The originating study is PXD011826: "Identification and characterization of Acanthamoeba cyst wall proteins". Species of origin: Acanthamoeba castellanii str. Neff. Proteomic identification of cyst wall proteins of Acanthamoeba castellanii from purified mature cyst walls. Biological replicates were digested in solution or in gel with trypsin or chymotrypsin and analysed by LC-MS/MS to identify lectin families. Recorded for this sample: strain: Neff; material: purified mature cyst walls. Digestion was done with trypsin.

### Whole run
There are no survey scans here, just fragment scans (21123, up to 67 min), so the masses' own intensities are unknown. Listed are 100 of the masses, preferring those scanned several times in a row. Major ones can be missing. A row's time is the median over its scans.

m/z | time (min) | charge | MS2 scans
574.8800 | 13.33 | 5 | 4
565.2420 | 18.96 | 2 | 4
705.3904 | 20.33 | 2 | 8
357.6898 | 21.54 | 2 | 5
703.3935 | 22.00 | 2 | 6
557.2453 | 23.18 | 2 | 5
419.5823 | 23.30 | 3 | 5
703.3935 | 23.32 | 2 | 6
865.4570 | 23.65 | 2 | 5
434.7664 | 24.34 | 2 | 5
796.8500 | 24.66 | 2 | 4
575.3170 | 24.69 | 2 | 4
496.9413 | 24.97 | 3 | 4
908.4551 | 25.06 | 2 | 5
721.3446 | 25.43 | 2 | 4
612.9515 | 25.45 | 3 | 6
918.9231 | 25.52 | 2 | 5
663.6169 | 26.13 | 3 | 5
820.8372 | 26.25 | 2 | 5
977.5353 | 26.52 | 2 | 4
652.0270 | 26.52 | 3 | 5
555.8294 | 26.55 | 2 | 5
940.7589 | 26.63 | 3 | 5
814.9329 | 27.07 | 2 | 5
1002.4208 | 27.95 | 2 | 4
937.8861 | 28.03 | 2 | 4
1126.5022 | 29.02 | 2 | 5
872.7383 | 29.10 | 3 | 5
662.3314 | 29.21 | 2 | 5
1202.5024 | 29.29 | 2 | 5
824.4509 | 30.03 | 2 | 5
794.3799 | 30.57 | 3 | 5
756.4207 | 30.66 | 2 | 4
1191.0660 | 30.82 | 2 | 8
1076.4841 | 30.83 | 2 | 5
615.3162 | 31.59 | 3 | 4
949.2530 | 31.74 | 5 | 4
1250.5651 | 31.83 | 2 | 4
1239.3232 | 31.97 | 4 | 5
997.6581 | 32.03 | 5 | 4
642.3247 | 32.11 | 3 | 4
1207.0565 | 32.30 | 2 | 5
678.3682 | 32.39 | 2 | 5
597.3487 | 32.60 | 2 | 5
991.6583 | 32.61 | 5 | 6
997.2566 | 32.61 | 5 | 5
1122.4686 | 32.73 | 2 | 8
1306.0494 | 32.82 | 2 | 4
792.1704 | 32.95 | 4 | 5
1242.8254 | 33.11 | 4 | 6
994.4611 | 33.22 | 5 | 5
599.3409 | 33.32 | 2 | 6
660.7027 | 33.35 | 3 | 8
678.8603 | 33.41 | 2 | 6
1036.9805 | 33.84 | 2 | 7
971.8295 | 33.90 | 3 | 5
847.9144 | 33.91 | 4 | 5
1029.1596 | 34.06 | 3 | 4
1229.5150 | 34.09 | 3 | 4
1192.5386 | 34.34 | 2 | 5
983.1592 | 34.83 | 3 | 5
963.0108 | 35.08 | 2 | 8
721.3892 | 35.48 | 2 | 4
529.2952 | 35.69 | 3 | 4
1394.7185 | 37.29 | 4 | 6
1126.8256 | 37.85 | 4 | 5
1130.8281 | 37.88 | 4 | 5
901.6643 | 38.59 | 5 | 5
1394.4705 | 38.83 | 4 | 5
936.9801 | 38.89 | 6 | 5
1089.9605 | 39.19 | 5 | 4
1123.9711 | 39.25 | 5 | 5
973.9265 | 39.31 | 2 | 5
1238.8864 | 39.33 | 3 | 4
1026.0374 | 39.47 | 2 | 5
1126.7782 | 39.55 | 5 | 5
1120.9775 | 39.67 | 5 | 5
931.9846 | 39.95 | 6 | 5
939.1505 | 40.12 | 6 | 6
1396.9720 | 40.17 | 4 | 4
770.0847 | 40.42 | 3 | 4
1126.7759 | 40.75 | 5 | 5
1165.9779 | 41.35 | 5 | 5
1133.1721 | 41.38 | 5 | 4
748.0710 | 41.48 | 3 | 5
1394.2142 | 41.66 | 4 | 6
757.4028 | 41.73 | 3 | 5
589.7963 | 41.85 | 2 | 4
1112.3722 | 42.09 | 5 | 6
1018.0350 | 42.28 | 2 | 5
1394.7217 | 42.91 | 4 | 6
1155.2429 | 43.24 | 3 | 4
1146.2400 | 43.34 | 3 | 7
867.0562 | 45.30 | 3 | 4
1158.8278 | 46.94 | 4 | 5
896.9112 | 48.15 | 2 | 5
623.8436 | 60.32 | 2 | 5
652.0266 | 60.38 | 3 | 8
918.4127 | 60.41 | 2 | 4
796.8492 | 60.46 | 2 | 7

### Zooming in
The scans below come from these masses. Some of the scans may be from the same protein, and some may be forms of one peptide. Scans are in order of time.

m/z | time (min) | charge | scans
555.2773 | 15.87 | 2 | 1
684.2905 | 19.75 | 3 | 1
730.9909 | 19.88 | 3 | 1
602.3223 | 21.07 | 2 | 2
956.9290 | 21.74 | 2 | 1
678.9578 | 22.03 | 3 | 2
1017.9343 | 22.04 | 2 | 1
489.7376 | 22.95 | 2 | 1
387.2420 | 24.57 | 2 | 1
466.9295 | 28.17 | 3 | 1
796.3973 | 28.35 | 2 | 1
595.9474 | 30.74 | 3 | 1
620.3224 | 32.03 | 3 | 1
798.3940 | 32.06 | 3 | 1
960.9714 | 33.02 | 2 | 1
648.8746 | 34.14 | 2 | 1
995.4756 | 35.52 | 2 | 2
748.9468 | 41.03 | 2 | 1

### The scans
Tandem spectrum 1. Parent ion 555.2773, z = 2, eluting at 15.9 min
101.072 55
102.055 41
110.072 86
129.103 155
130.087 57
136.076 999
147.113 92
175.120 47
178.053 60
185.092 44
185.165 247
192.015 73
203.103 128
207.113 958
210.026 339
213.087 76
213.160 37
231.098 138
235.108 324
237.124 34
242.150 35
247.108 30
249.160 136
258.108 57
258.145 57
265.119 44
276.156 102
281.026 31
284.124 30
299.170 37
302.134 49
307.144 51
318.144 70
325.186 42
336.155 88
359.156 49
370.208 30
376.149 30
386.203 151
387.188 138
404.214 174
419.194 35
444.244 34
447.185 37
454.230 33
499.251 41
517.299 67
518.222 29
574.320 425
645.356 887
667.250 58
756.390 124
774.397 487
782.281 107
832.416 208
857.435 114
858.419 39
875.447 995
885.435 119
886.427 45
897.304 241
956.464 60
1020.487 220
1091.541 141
Fragment annotation: immonium Q at 101.07; immonium E at 102.06; y1-H2O at 129.10; y1-NH3 at 130.09; immonium Y at 136.08; y1 at 147.11; int(TE-CO) at 203.10; a2 at 207.11; int(TE-H2O) at 213.09; int(TE) at 231.10; b2 at 235.11; int(YT-CO) at 237.12; int(IQ) at 242.15; int(YT-H2O) at 247.11; int(QE) at 258.11; y2-H2O at 258.15; int(YT) at 265.12; y2 at 276.16; int(TEA-H2O) at 284.12; int(GIQ) at 299.17; int(TEA) at 302.13; b3-H2O at 318.14; b3 at 336.16; int(TEAG) at 359.16; int(AGIQ) at 370.21; y3-H2O at 386.20; y3-NH3 at 387.19; y3 at 404.21; b4-H2O at 447.19; y4 at 517.30; b5-H2O at 518.22; y5 at 574.32; y6 at 645.36; y7-H2O at 756.39; y7 at 774.40; y8-H2O at 857.44; y8-NH3 at 858.42; y8 at 875.45
Proposed peptide: AYTEAGIQEK (confidence 99%)
From: Ribosomal protein L14, putative (ACA1_267270, L8H418)

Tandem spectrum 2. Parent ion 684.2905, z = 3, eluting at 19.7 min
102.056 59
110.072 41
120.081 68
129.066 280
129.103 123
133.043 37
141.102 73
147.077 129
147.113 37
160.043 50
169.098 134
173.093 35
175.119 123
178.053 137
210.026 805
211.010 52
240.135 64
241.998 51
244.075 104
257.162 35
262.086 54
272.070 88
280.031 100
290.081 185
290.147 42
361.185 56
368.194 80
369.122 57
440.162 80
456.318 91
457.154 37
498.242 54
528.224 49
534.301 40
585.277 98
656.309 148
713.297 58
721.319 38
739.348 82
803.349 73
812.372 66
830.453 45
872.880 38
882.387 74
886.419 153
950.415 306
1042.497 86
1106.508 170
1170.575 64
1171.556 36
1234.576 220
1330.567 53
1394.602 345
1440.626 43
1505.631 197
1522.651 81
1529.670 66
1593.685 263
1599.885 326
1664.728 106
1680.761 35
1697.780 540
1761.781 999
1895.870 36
Fragment annotation: a1 at 102.06; immonium H at 110.07; immonium F at 120.08; int(GA) at 129.07; immonium C(cam) at 133.04; int(PA-CO) at 141.10; int(PA) at 169.10; y1 at 175.12; int(PAA) at 240.14; a2 at 262.09; b2-H2O at 272.07; b2 at 290.08; y2 at 290.15; y3 at 361.19; int(PAAQ) at 368.19; b3-H2O at 369.12; b4-H2O at 440.16; y4 at 498.24; int(PAAQC(+57.02)) at 528.22; y5 at 585.28; y6 at 656.31; y7-CH4SO at 739.35; y7 at 803.35; y17-NH3^2 at 872.88; y8-CH4SO at 886.42; y8 at 950.42; y10 at 1106.51; y12-CH4SO at 1170.58; y12 at 1234.58; y13 at 1394.60; y14-NH3 at 1505.63; y14 at 1522.65; y15 at 1593.69; y16 at 1664.73; y17-CH4SO at 1697.78; y17 at 1761.78
Proposed peptide: EC(+57.02)PAAQC(+57.02)GAGVFM(+15.99)ASHADR (confidence 99%)
From: Ribosomal protein s27a, putative (ACA1_184040, L8H9Q4)

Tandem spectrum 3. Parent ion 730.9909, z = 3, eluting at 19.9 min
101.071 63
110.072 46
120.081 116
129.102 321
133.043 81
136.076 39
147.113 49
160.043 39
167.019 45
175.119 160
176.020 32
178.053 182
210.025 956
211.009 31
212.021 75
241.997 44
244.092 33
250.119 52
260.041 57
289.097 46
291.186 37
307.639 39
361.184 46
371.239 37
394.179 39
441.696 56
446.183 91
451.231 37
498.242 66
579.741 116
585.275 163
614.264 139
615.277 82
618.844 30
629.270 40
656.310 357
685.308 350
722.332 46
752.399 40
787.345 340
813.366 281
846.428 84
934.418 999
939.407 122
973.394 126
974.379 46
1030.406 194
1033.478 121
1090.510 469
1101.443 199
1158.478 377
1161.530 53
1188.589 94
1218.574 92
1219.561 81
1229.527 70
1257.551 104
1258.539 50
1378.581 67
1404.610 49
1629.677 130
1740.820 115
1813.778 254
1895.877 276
Compared with scan 2, the neutral mass is about 140.10 Da heavier. Shared peaks include that scan's y1, y3, y4, y5 and y6. Moved by the same mass: scan 2's y8 to 1090.51 (y10 here).
Fragment annotation: immonium Q at 101.07; immonium H at 110.07; immonium F at 120.08; immonium C(cam) at 133.04; y1 at 175.12; int(QC(+57.02)) at 289.10; b5^2 at 307.64; y3 at 361.18; y7^2 at 394.18; b3 at 446.18; y4 at 498.24; b11^2 at 579.74; y5 at 585.28; b5 at 614.26; b12^2 at 629.27; y6 at 656.31; b6 at 685.31; y7 at 787.35; b7 at 813.37; y8 at 934.42; b8 at 973.39; b9 at 1030.41; y9 at 1033.48; y10 at 1090.51; b10 at 1101.44; b11 at 1158.48; y11 at 1161.53; y12 at 1218.57; b12 at 1257.55; y13 at 1378.58; b13 at 1404.61; b17-NH3 at 1813.78
Proposed peptide: REC(+57.02)PAAQC(+57.02)GAGVFMASHADR (confidence 99%)
From: Ribosomal protein s27a, putative (ACA1_184040, L8H9Q4)

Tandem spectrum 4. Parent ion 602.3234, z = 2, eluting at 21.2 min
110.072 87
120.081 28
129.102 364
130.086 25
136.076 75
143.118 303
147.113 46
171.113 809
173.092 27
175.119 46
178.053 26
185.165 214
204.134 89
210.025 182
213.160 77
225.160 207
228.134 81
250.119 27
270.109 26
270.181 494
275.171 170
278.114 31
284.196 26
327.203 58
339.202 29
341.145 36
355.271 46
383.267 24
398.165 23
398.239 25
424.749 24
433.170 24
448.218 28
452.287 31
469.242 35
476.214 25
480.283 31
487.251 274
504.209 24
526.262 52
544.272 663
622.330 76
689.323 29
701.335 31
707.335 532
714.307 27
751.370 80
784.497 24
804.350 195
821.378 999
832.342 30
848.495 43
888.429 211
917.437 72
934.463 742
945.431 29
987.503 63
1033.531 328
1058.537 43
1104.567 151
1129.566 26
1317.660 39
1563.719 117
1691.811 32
Fragment annotation: y1-H2O at 129.10; y1-NH3 at 130.09; immonium Y at 136.08; a2 at 143.12; y1 at 147.11; b2 at 171.11; int(VI-CO) at 185.17; y2 at 204.13; int(VI) at 213.16; int(IN) at 228.13; int(NY-CO) at 250.12; int(GPD) at 270.11; b3 at 270.18; y3 at 275.17; int(NY) at 278.11; int(AVI) at 284.20; int(VIN) at 327.20; int(GPDA) at 341.15; a4 at 355.27; b4 at 383.27; int(AVIN) at 398.24; int(YGPD) at 433.17; int(INYG) at 448.22; y5-H2O at 469.24; b5-NH3 at 480.28; y5 at 487.25; y6-H2O at 526.26; y6 at 544.27; y7-H2O at 689.32; y7 at 707.34; y8-NH3 at 804.35; y8 at 821.38; y9-NH3 at 917.44; y9 at 934.46; y10 at 1033.53; y11 at 1104.57
Proposed peptide: VAVINYGPDAGK (confidence 99%)
From: Ribosomal protein L14, putative (ACA1_267270, L8H418)

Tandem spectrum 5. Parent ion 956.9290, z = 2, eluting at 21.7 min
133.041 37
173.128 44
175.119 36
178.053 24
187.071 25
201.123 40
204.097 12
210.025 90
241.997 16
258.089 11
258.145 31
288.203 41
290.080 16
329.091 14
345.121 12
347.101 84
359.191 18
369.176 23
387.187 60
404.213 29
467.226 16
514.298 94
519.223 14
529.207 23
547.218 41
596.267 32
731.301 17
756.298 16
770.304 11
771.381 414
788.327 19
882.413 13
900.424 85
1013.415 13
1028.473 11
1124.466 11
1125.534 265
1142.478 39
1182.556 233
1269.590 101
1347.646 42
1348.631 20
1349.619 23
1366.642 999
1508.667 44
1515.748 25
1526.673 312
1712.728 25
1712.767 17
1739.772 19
Fragment annotation: immonium C(cam) at 133.04; a2 at 173.13; y1 at 175.12; int(GE) at 187.07; b2 at 201.12; int(C(+57.02)P) at 258.09; b3 at 258.15; y2 at 288.20; int(EC(+57.02)) at 290.08; int(GEC(+57.02)-H2O) at 329.09; int(C(+57.02)PS) at 345.12; int(GEC(+57.02)) at 347.10; a4 at 359.19; b4-H2O at 369.18; b4 at 387.19; int(PSGPQ) at 467.23; y4 at 514.30; a5 at 519.22; b5-H2O at 529.21; b5 at 547.22; int(PSGPQE) at 596.27; b7 at 731.30; y6 at 771.38; b8 at 788.33; y7-H2O at 882.41; y7 at 900.42; y8 at 1028.47; b11-H2O at 1124.47; y9 at 1125.53; b11 at 1142.48; y10 at 1182.56; y11 at 1269.59; y12-H2O at 1348.63; y12-NH3 at 1349.62; y12 at 1366.64; y13-H2O at 1508.67; y13 at 1526.67; y15 at 1712.73
Proposed peptide: SLGEC(+57.02)PSGPQEPC(+57.02)PELR (confidence 99%)
From: Kazaltype serine protease inhibitor domain containing protein (ACA1_291610, L8HL02)

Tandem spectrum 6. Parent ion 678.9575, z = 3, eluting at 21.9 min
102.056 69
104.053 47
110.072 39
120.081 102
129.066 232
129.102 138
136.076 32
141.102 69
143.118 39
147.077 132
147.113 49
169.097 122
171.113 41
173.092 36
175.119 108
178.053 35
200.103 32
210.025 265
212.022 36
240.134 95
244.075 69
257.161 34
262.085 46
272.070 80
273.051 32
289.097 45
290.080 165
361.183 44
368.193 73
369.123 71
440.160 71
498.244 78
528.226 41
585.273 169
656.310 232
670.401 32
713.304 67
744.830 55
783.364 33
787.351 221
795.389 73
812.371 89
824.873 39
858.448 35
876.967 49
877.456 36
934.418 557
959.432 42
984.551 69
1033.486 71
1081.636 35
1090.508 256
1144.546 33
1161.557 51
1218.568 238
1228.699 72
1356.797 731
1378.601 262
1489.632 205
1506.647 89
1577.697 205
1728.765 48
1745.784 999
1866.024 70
Against scan 2, this peptide measures about 16.00 Da lighter. Recurring here: scan 2's b2, y1, y3, y4, y5 and y6. Moved by the same mass: that scan's y7 to 787.35, y8 to 934.42, y10 to 1090.51, y12 to 1218.57, y13 to 1378.60.
Fragment annotation: a1 at 102.06; immonium M at 104.05; immonium H at 110.07; immonium F at 120.08; int(GA) at 129.07; int(PA-CO) at 141.10; int(PA) at 169.10; y1 at 175.12; int(AQ) at 200.10; int(PAA) at 240.13; a2 at 262.09; b2-H2O at 272.07; int(QC(+57.02)) at 289.10; b2 at 290.08; y3 at 361.18; int(PAAQ) at 368.19; b3-H2O at 369.12; b4-H2O at 440.16; y4 at 498.24; int(PAAQC(+57.02)) at 528.23; y5 at 585.27; y6 at 656.31; y14-H2O^2 at 744.83; y7 at 787.35; y16^2 at 824.87; y8 at 934.42; y9 at 1033.49; y10 at 1090.51; y12 at 1218.57; y13 at 1378.60; y14-NH3 at 1489.63; y14 at 1506.65; y15 at 1577.70; y17-NH3 at 1728.77; y17 at 1745.78
Proposed peptide: EC(+57.02)PAAQC(+57.02)GAGVFMASHADR (confidence 99%)
From: Ribosomal protein s27a, putative (ACA1_184040, L8H9Q4)

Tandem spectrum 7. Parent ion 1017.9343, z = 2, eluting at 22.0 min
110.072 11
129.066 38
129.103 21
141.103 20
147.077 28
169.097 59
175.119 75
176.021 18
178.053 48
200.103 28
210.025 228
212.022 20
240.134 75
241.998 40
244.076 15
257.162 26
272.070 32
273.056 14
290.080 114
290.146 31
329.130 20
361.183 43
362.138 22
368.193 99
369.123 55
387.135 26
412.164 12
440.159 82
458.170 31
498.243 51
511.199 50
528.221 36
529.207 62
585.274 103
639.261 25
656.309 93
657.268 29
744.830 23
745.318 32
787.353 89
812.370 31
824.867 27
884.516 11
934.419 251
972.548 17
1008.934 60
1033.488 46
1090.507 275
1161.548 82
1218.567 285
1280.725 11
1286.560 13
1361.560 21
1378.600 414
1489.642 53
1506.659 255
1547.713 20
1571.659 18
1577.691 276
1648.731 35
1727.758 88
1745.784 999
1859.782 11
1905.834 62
Same neutral mass as scan 6, at another charge and at about the same time. Recurring here: that scan's y9, y10, y12, y13, y14, y15, y16^2 and y17.
Fragment annotation: immonium H at 110.07; int(GA) at 129.07; int(PA-CO) at 141.10; int(PA) at 169.10; y1 at 175.12; int(AQ) at 200.10; int(PAA) at 240.13; b2-H2O at 272.07; b2 at 290.08; y2 at 290.15; int(C(+57.02)PA) at 329.13; y3 at 361.18; int(PAAQ) at 368.19; b3-H2O at 369.12; b3 at 387.14; b4-H2O at 440.16; b4 at 458.17; y4 at 498.24; b5-H2O at 511.20; int(PAAQC(+57.02)) at 528.22; b5 at 529.21; y5 at 585.27; b6-H2O at 639.26; y6 at 656.31; b6 at 657.27; y14-H2O^2 at 744.83; y14-NH3^2 at 745.32; y7 at 787.35; y16^2 at 824.87; y8 at 934.42; precursor-H2O^2 at 1008.93; y9 at 1033.49; y10 at 1090.51; y11 at 1161.55; y12 at 1218.57; y13 at 1378.60; y14-NH3 at 1489.64; y14 at 1506.66; y15 at 1577.69; y16 at 1648.73; y17 at 1745.78
Proposed peptide: EC(+57.02)PAAQC(+57.02)GAGVFMASHADR (confidence 99%)
From: Ribosomal protein s27a, putative (ACA1_184040, L8H9Q4)

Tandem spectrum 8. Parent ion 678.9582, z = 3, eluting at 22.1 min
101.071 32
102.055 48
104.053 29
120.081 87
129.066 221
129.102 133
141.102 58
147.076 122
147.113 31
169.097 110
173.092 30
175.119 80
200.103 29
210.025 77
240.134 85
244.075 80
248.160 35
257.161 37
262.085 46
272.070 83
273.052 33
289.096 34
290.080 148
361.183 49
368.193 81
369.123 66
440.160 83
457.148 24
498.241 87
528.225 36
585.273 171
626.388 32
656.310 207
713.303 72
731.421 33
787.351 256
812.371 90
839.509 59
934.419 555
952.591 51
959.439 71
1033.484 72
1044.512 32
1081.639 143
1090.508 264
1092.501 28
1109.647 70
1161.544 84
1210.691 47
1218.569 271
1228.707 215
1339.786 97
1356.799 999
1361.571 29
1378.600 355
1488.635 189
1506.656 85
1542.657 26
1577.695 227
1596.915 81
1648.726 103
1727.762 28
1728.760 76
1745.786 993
The same neutral mass as scan 7, in a different charge state and at about the same time. Recurring here: scan 7's y10, y11, y12, y13, y14, y15, y16 and y17.
Fragment annotation: immonium Q at 101.07; a1 at 102.06; immonium M at 104.05; immonium F at 120.08; int(GA) at 129.07; int(PA-CO) at 141.10; int(PA) at 169.10; y1 at 175.12; int(AQ) at 200.10; int(PAA) at 240.13; a2 at 262.09; b2-H2O at 272.07; int(QC(+57.02)) at 289.10; b2 at 290.08; y3 at 361.18; int(PAAQ) at 368.19; b3-H2O at 369.12; b4-H2O at 440.16; y4 at 498.24; int(PAAQC(+57.02)) at 528.23; y5 at 585.27; y6 at 656.31; y7 at 787.35; y8 at 934.42; y9 at 1033.48; y10 at 1090.51; y11 at 1161.54; y12 at 1218.57; y13 at 1378.60; y14-H2O at 1488.64; y14 at 1506.66; y15 at 1577.70; y16 at 1648.73; y17-H2O at 1727.76; y17-NH3 at 1728.76; y17 at 1745.79
Proposed peptide: EC(+57.02)PAAQC(+57.02)GAGVFMASHADR (confidence 99%)
From: Ribosomal protein s27a, putative (ACA1_184040, L8H9Q4)
Probable co-eluting peptide: KFELGRPPALTK (2+, m/z 678.90): y1 at 147.11; y2 at 248.16; y6 at 626.39; b6 at 731.42; y8 at 839.51; y9 at 952.59; y10 at 1081.64; b10 at 1109.65; b11 at 1210.69; y11 at 1228.71

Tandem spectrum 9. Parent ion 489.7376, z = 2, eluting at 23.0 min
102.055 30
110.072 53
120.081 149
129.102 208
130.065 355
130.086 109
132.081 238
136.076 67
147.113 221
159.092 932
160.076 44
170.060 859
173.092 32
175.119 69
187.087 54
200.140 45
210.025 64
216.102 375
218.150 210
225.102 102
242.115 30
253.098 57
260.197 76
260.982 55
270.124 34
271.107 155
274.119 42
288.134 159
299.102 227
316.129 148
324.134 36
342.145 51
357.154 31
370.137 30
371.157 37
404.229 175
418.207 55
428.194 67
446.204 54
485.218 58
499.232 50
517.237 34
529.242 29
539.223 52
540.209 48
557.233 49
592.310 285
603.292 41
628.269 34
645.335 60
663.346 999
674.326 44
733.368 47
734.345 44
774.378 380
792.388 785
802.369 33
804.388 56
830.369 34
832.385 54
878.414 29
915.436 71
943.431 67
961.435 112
Fragment annotation: immonium E at 102.06; y1-H2O at 129.10; y1-NH3 at 130.09; y1 at 147.11; immonium W at 159.09; int(AT) at 173.09; y2-H2O at 200.14; y2 at 218.15; int(SW) at 274.12; a2 at 288.13; b2 at 316.13; y3 at 404.23; int(ATSW) at 446.20; b5-H2O at 557.23; y5 at 592.31; y6-H2O at 645.34; y6 at 663.35; y7-H2O at 774.38; y7 at 792.39
Proposed peptide: WEATSWAK (confidence 99%)
From: Ribosomal protein L14, putative (ACA1_267270, L8H418)

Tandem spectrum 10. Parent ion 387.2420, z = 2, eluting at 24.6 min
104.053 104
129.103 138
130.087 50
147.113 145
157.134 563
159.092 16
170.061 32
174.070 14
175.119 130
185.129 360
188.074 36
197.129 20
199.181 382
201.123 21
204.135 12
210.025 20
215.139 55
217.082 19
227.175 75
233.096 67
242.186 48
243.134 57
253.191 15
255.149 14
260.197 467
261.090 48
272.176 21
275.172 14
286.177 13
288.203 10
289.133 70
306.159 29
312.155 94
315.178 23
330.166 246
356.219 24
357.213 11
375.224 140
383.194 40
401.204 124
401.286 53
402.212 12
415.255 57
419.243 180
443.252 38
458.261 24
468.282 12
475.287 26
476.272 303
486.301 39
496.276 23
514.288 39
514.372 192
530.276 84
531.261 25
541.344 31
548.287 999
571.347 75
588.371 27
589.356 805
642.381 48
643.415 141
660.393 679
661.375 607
Fragment annotation: y1-H2O at 129.10; y1-NH3 at 130.09; y1 at 147.11; a2 at 157.13; b2 at 185.13; int(LT-H2O) at 197.13; int(LT) at 215.14; int(TD) at 217.08; y2-H2O at 242.19; y2 at 260.20; y5-H2O^2 at 286.18; int(LTD-H2O) at 312.16; int(LTD) at 330.17; y3-H2O at 357.21; y3 at 375.22; int(ALTD) at 401.20; int(LTDL) at 443.25; y4-H2O at 458.26; y4 at 476.27; b5-H2O at 496.28; b5 at 514.29; y5-H2O at 571.35; y5 at 589.36; y6-H2O at 642.38; y6 at 660.39
Proposed peptide: LALTDLK (confidence 95%)
From: Ribosomal protein L14, putative (ACA1_267270, L8H418)

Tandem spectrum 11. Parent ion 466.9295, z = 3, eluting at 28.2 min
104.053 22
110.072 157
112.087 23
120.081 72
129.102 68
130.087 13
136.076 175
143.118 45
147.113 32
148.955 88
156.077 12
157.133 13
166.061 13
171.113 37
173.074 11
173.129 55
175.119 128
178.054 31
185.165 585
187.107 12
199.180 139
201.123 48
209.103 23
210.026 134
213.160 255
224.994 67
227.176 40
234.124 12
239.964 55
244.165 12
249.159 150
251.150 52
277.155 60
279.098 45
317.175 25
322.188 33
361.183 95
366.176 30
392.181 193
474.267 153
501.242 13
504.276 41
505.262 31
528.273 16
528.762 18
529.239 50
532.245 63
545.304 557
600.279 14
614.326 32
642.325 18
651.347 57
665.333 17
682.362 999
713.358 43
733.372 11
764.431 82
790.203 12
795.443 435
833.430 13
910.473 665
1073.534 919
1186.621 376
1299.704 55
Fragment annotation: immonium H at 110.07; immonium R-NH3 at 112.09; immonium Y at 136.08; int(LG-CO) at 143.12; int(LG) at 171.11; y1 at 175.12; a2 at 185.17; int(LI-CO) at 199.18; int(HA) at 209.10; b2 at 213.16; int(LI) at 227.18; int(IY-CO) at 249.16; int(IH) at 251.15; int(IY) at 277.16; int(YD) at 279.10; int(IHA) at 322.19; y3 at 361.18; int(DIH) at 366.18; int(IYD) at 392.18; y4 at 474.27; int(LIYD) at 505.26; y5-NH3 at 528.27; y9-NH3^2 at 528.76; int(YDIH) at 529.24; y5 at 545.30; y6-NH3 at 665.33; y6 at 682.36; y7 at 795.44; y8 at 910.47; y9 at 1073.53; y10 at 1186.62; y11 at 1299.70
Proposed peptide: VLIYDIHALGER (confidence 99%)
From: Ribosephosphate pyrophosphokinase 3, mitochondrial, putative (ACA1_054480, L8H652)

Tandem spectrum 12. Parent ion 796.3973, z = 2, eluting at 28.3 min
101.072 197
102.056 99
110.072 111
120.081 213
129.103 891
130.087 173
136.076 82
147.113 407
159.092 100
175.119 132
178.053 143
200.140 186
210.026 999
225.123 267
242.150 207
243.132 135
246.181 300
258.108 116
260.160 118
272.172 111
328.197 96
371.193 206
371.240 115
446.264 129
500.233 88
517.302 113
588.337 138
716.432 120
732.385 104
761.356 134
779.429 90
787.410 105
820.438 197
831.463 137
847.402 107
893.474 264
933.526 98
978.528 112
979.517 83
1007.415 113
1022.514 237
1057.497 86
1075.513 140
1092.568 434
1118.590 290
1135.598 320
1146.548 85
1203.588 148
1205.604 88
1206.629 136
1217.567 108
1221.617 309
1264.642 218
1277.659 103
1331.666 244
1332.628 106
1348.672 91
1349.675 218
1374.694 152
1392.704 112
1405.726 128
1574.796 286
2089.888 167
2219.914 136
Fragment annotation: immonium Q at 101.07; immonium E at 102.06; y1 at 175.12; y4 at 446.26; y7-NH3 at 732.39; y8 at 820.44; y9 at 933.53; y11 at 1118.59
Proposed peptide: VDEEGQIATAMSLAR picked at isotope +1 (confidence 70%)
From: Ribosephosphate pyrophosphokinase 3, mitochondrial, putative (ACA1_054480, L8H652), if the peptide is right

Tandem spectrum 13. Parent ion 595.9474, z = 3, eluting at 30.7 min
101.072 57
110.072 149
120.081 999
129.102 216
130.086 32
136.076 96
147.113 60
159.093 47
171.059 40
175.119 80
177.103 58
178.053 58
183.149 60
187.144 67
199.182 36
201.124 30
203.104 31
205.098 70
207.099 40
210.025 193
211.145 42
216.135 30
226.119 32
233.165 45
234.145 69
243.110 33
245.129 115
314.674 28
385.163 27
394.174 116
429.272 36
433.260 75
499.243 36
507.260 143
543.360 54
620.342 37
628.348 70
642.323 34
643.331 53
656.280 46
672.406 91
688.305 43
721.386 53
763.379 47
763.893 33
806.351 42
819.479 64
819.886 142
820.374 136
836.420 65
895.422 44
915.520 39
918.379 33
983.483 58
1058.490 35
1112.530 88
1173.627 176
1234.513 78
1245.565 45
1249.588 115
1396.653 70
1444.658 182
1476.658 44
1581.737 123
Fragment annotation: immonium Q at 101.07; immonium H at 110.07; immonium F at 120.08; y1-H2O at 129.10; y1-NH3 at 130.09; y1 at 147.11; a2 at 177.10; b2 at 205.10; y2-H2O at 216.14; y2 at 234.15; int(GGQ) at 243.11; y4-H2O^2 at 245.13; y3 at 394.17; y4 at 507.26; y5 at 620.34; y6 at 721.39; y14^2 at 819.89; b14^2 at 820.37; y7 at 836.42; y8 at 983.48; y9 at 1112.53; y10 at 1249.59; y11 at 1396.65; y13 at 1581.74
Proposed peptide: FGGQFHEFDTILC(+57.02)SK (confidence 99%)
From: Ribosephosphate pyrophosphokinase 3, mitochondrial, putative (ACA1_054480, L8H652)
Probable co-eluting peptide: IQYHYTNEQLPLTMWYHDHVMTR (5+, m/z 596.08): y1 at 175.12; y5 at 643.33; y7 at 895.42; y8 at 1058.49; y11 at 1476.66

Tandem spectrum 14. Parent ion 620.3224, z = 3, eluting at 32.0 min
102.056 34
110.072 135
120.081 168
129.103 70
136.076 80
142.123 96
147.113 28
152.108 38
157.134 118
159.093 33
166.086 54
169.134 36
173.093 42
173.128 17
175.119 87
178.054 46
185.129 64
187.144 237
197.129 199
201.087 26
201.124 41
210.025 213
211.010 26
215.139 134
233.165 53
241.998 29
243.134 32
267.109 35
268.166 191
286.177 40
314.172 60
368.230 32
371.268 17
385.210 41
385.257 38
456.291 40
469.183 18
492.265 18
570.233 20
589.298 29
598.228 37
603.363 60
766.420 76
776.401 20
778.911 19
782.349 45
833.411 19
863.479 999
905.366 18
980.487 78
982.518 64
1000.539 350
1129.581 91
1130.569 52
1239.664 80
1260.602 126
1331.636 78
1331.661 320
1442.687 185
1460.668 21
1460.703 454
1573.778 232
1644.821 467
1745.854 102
Fragment annotation: immonium E at 102.06; immonium H at 110.07; immonium F at 120.08; immonium Y at 136.08; int(AI-CO) at 157.13; int(TA) at 173.09; y1 at 175.12; int(AI) at 185.13; a2 at 187.14; b2-H2O at 197.13; int(EA) at 201.09; b2 at 215.14; int(IE) at 243.13; int(EH) at 267.11; b3-H2O at 268.17; b3 at 286.18; int(AIE) at 314.17; y3-NH3 at 368.23; int(AIEA) at 385.21; y3 at 385.26; y4 at 456.29; int(AMEH) at 469.18; y8-NH3^2 at 492.27; y5 at 603.36; y6 at 766.42; y7 at 863.48; y8 at 1000.54; y9 at 1129.58; y11 at 1331.66; y12-H2O at 1442.69; y12 at 1460.70; y13 at 1573.78; y14 at 1644.82; y15 at 1745.85
Proposed peptide: LTAIEAMEHPYFAPIR (confidence 99%)
From: non-specific serine/threonine protein kinase (ACA1_379060, L8GRW8)

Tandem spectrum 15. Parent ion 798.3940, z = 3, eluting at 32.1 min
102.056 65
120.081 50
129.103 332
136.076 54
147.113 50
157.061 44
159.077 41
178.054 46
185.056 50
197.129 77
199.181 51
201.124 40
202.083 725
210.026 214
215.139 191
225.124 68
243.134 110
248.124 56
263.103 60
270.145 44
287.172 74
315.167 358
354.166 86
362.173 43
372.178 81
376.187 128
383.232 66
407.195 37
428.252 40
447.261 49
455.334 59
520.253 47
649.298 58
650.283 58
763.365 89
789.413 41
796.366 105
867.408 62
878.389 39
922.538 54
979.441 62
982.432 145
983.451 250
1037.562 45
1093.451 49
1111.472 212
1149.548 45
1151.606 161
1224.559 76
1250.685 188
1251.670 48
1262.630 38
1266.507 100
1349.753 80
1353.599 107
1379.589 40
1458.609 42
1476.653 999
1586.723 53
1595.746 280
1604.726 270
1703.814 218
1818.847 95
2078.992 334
Fragment annotation: immonium E at 102.06; immonium F at 120.08; y1-H2O at 129.10; y1 at 147.11; b2-NH3 at 185.06; b2 at 202.08; int(FD) at 263.10; a3 at 287.17; b3 at 315.17; int(FDV) at 362.17; int(IFD) at 376.19; y3 at 407.20; b4 at 428.25; y5 at 650.28; y6 at 763.37; b7 at 789.41; y7 at 878.39; y8 at 979.44; y17^2 at 983.45; y11 at 1266.51; y12 at 1379.59; y13 at 1476.65; y14-H2O at 1586.72; y14 at 1604.73; y15 at 1703.81; y16 at 1818.85; y18 at 2078.99
Proposed peptide: SNIIFDVKPLGDDTDLNEMEK (confidence 90%)
From: EF1 guanine nucleotide exchange domain containing protein (ACA1_199350, L8H4L1)

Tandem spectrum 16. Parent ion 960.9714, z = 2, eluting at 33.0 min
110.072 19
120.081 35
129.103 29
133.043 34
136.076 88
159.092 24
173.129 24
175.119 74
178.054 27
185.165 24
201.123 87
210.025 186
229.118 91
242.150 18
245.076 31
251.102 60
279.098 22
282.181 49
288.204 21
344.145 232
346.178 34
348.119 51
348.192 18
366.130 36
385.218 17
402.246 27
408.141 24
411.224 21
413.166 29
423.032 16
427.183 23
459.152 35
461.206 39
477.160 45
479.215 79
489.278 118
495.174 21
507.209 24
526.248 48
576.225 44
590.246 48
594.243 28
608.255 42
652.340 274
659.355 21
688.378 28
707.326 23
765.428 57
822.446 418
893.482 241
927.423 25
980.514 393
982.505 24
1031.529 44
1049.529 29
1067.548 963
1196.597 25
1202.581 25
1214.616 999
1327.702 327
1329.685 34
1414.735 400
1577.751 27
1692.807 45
Fragment annotation: no ion series assigned
Proposed peptide: unidentified

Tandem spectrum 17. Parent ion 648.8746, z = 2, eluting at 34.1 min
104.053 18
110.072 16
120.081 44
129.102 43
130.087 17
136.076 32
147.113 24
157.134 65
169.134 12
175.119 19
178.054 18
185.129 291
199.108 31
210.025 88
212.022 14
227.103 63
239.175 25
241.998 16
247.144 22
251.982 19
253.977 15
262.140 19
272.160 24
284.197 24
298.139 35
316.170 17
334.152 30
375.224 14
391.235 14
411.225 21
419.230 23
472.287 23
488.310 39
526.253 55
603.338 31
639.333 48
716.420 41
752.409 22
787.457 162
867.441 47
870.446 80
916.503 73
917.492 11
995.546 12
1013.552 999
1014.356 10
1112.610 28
Fragment annotation: y1-H2O at 129.10; y1-NH3 at 130.09; y1 at 147.11; a2 at 157.13; b2 at 185.13; int(PE-CO) at 199.11; int(PE) at 227.10; y2 at 262.14; b3 at 284.20; int(PEA) at 298.14; y3 at 375.22; int(PEAI) at 411.23; y4 at 488.31; int(PEAID) at 526.25; y5 at 603.34; int(PEAIDL) at 639.33; y6 at 716.42; y7 at 787.46; y8 at 916.50; y9-H2O at 995.55; y9 at 1013.55
Proposed peptide: LAVPEAIDLLDK (confidence 99%)
From: non-specific serine/threonine protein kinase (ACA1_379060, L8GRW8)

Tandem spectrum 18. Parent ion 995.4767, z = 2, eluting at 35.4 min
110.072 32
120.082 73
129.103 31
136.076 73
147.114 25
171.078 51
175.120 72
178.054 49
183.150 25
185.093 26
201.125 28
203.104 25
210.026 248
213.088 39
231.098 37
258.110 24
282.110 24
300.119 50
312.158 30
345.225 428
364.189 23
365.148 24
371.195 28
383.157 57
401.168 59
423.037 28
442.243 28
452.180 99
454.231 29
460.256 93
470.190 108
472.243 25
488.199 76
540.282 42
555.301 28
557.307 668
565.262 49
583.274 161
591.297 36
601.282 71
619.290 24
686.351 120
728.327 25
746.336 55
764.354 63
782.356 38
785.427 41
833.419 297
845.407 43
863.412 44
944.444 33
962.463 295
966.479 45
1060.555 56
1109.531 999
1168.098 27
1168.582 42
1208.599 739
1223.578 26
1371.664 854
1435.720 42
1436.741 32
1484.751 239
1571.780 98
Fragment annotation: immonium F at 120.08; immonium Y at 136.08; y1 at 175.12; int(SL) at 201.13; a2 at 203.10; b2-H2O at 213.09; b2 at 231.10; b3-H2O at 300.12; y3 at 345.23; int(SLY) at 364.19; b4-H2O at 401.17; y4-H2O at 442.24; y4 at 460.26; b5-H2O at 488.20; y5-NH3 at 540.28; y5 at 557.31; a6 at 591.30; b6-H2O at 601.28; b6 at 619.29; y6 at 686.35; b7-H2O at 764.35; b7 at 782.36; y7 at 833.42; b8-H2O at 863.41; y8-H2O at 944.44; y8 at 962.46; y9 at 1109.53; y10 at 1208.60; y11 at 1371.66; y12 at 1484.75; y13 at 1571.78
Proposed peptide: ETSTSLYVFEFEPN(+0.98)GLR (confidence 99%)
From: Kazaltype serine protease inhibitor domain containing protein (ACA1_291610, L8HL02)

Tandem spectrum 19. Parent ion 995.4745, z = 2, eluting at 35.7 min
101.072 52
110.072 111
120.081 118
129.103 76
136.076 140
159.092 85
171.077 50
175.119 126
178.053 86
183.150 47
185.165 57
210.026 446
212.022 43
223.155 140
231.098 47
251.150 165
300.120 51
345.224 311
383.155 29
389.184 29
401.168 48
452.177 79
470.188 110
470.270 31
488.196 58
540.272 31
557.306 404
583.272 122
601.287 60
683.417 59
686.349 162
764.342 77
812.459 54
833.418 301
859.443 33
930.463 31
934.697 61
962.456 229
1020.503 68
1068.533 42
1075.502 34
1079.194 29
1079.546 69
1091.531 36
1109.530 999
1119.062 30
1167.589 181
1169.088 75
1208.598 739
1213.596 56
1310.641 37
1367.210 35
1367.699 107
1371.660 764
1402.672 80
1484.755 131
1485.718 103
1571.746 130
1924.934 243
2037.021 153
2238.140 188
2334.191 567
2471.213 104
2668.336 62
Same precursor as scan 18 and at about the same time. Recurring here: that scan's y5, y6, y7, y8, y9, y10, y11 and y12.
Fragment annotation: immonium F at 120.08; immonium Y at 136.08; y1 at 175.12; b2 at 231.10; b3-H2O at 300.12; y3 at 345.22; b4-H2O at 401.17; b5-H2O at 488.20; y5 at 557.31; b6-H2O at 601.29; y6 at 686.35; b7-H2O at 764.34; y7 at 833.42; y8 at 962.46; y9 at 1109.53; y10 at 1208.60; y11 at 1371.66; y12 at 1484.76
Proposed peptide: ETSTSLYVFEFEPN(+0.98)GLR (confidence 98%)
From: Kazaltype serine protease inhibitor domain containing protein (ACA1_291610, L8HL02)

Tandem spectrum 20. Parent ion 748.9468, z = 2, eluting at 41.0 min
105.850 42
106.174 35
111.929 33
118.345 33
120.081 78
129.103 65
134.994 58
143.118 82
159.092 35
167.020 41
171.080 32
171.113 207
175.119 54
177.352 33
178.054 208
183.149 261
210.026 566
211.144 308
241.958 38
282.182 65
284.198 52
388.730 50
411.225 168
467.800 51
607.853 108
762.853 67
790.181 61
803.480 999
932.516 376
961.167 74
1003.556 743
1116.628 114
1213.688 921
Fragment annotation: immonium F at 120.08; a2 at 143.12; b2 at 171.11; y1 at 175.12; int(LP-CO) at 183.15; int(LP) at 211.14; int(PLA) at 282.18; b3 at 284.20; int(PLAE) at 411.23; y7 at 803.48; y8 at 932.52; y9 at 1003.56; y10 at 1116.63; y11 at 1213.69
Proposed peptide: AVLPLAEPISAFLR (confidence 99%)
From: Ribosephosphate pyrophosphokinase 3, mitochondrial, putative (ACA1_054480, L8H652)

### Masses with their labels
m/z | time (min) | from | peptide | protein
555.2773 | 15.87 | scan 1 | AYTEAGIQEK | Ribosomal protein L14, putative (L8H418)
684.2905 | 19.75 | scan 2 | EC(+57.02)PAAQC(+57.02)GAGVFM(+15.99)ASHADR | Ribosomal protein s27a, putative (L8H9Q4)
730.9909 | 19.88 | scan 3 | REC(+57.02)PAAQC(+57.02)GAGVFMASHADR | Ribosomal protein s27a, putative (L8H9Q4)
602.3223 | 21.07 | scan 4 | VAVINYGPDAGK | Ribosomal protein L14, putative (L8H418)
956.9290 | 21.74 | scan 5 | SLGEC(+57.02)PSGPQEPC(+57.02)PELR | Kazaltype serine protease inhibitor domain containing protein (L8HL02)
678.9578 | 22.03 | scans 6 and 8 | EC(+57.02)PAAQC(+57.02)GAGVFMASHADR | Ribosomal protein s27a, putative (L8H9Q4)
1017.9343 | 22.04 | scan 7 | EC(+57.02)PAAQC(+57.02)GAGVFMASHADR | Ribosomal protein s27a, putative (L8H9Q4)
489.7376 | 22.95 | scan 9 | WEATSWAK | Ribosomal protein L14, putative (L8H418)
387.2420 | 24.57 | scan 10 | LALTDLK | Ribosomal protein L14, putative (L8H418)
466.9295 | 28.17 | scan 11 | VLIYDIHALGER | Ribosephosphate pyrophosphokinase 3, mitochondrial, putative (L8H652)
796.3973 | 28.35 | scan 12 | VDEEGQIATAMSLAR picked at isotope +1 (uncertain) | Ribosephosphate pyrophosphokinase 3, mitochondrial, putative (L8H652), if the peptide is right
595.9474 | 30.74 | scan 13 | FGGQFHEFDTILC(+57.02)SK | Ribosephosphate pyrophosphokinase 3, mitochondrial, putative (L8H652)
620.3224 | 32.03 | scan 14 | LTAIEAMEHPYFAPIR | non-specific serine/threonine protein kinase (L8GRW8)
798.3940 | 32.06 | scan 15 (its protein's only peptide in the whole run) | SNIIFDVKPLGDDTDLNEMEK | EF1 guanine nucleotide exchange domain containing protein (L8H4L1) (rests on one peptide)
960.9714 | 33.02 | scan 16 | unknown | -
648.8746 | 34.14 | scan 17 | LAVPEAIDLLDK | non-specific serine/threonine protein kinase (L8GRW8)
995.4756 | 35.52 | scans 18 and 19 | ETSTSLYVFEFEPN(+0.98)GLR | Kazaltype serine protease inhibitor domain containing protein (L8HL02)
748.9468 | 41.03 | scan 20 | AVLPLAEPISAFLR | Ribosephosphate pyrophosphokinase 3, mitochondrial, putative (L8H652)

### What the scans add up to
- Scans 1, 4, 9 and 10: 4 peptides of Ribosomal protein L14, putative (ACA1_267270, L8H418). These scans cover residues 21-32, 51-57 and 72-89 of its 144 residues.
- Scans 2, 3, 6, 7 and 8: 2 peptides of Ribosomal protein s27a, putative (ACA1_184040, L8H9Q4). These scans cover residues 119-138 of its 156 residues.
- Scans 5, 18 and 19: 2 peptides of Kazaltype serine protease inhibitor domain containing protein (ACA1_291610, L8HL02). These scans cover residues 91-107 and 223-239 of its 262 residues.
- Scans 11, 13 and 20: 3 peptides of Ribosephosphate pyrophosphokinase 3, mitochondrial, putative (ACA1_054480, L8H652). These scans cover residues 147-158, 202-216 and 315-328 of its 331 residues. Scan 12 may belong here too.
- Scans 14 and 17: 2 peptides of non-specific serine/threonine protein kinase (ACA1_379060, L8GRW8). These scans cover residues 297-308 and 318-333 of its 342 residues.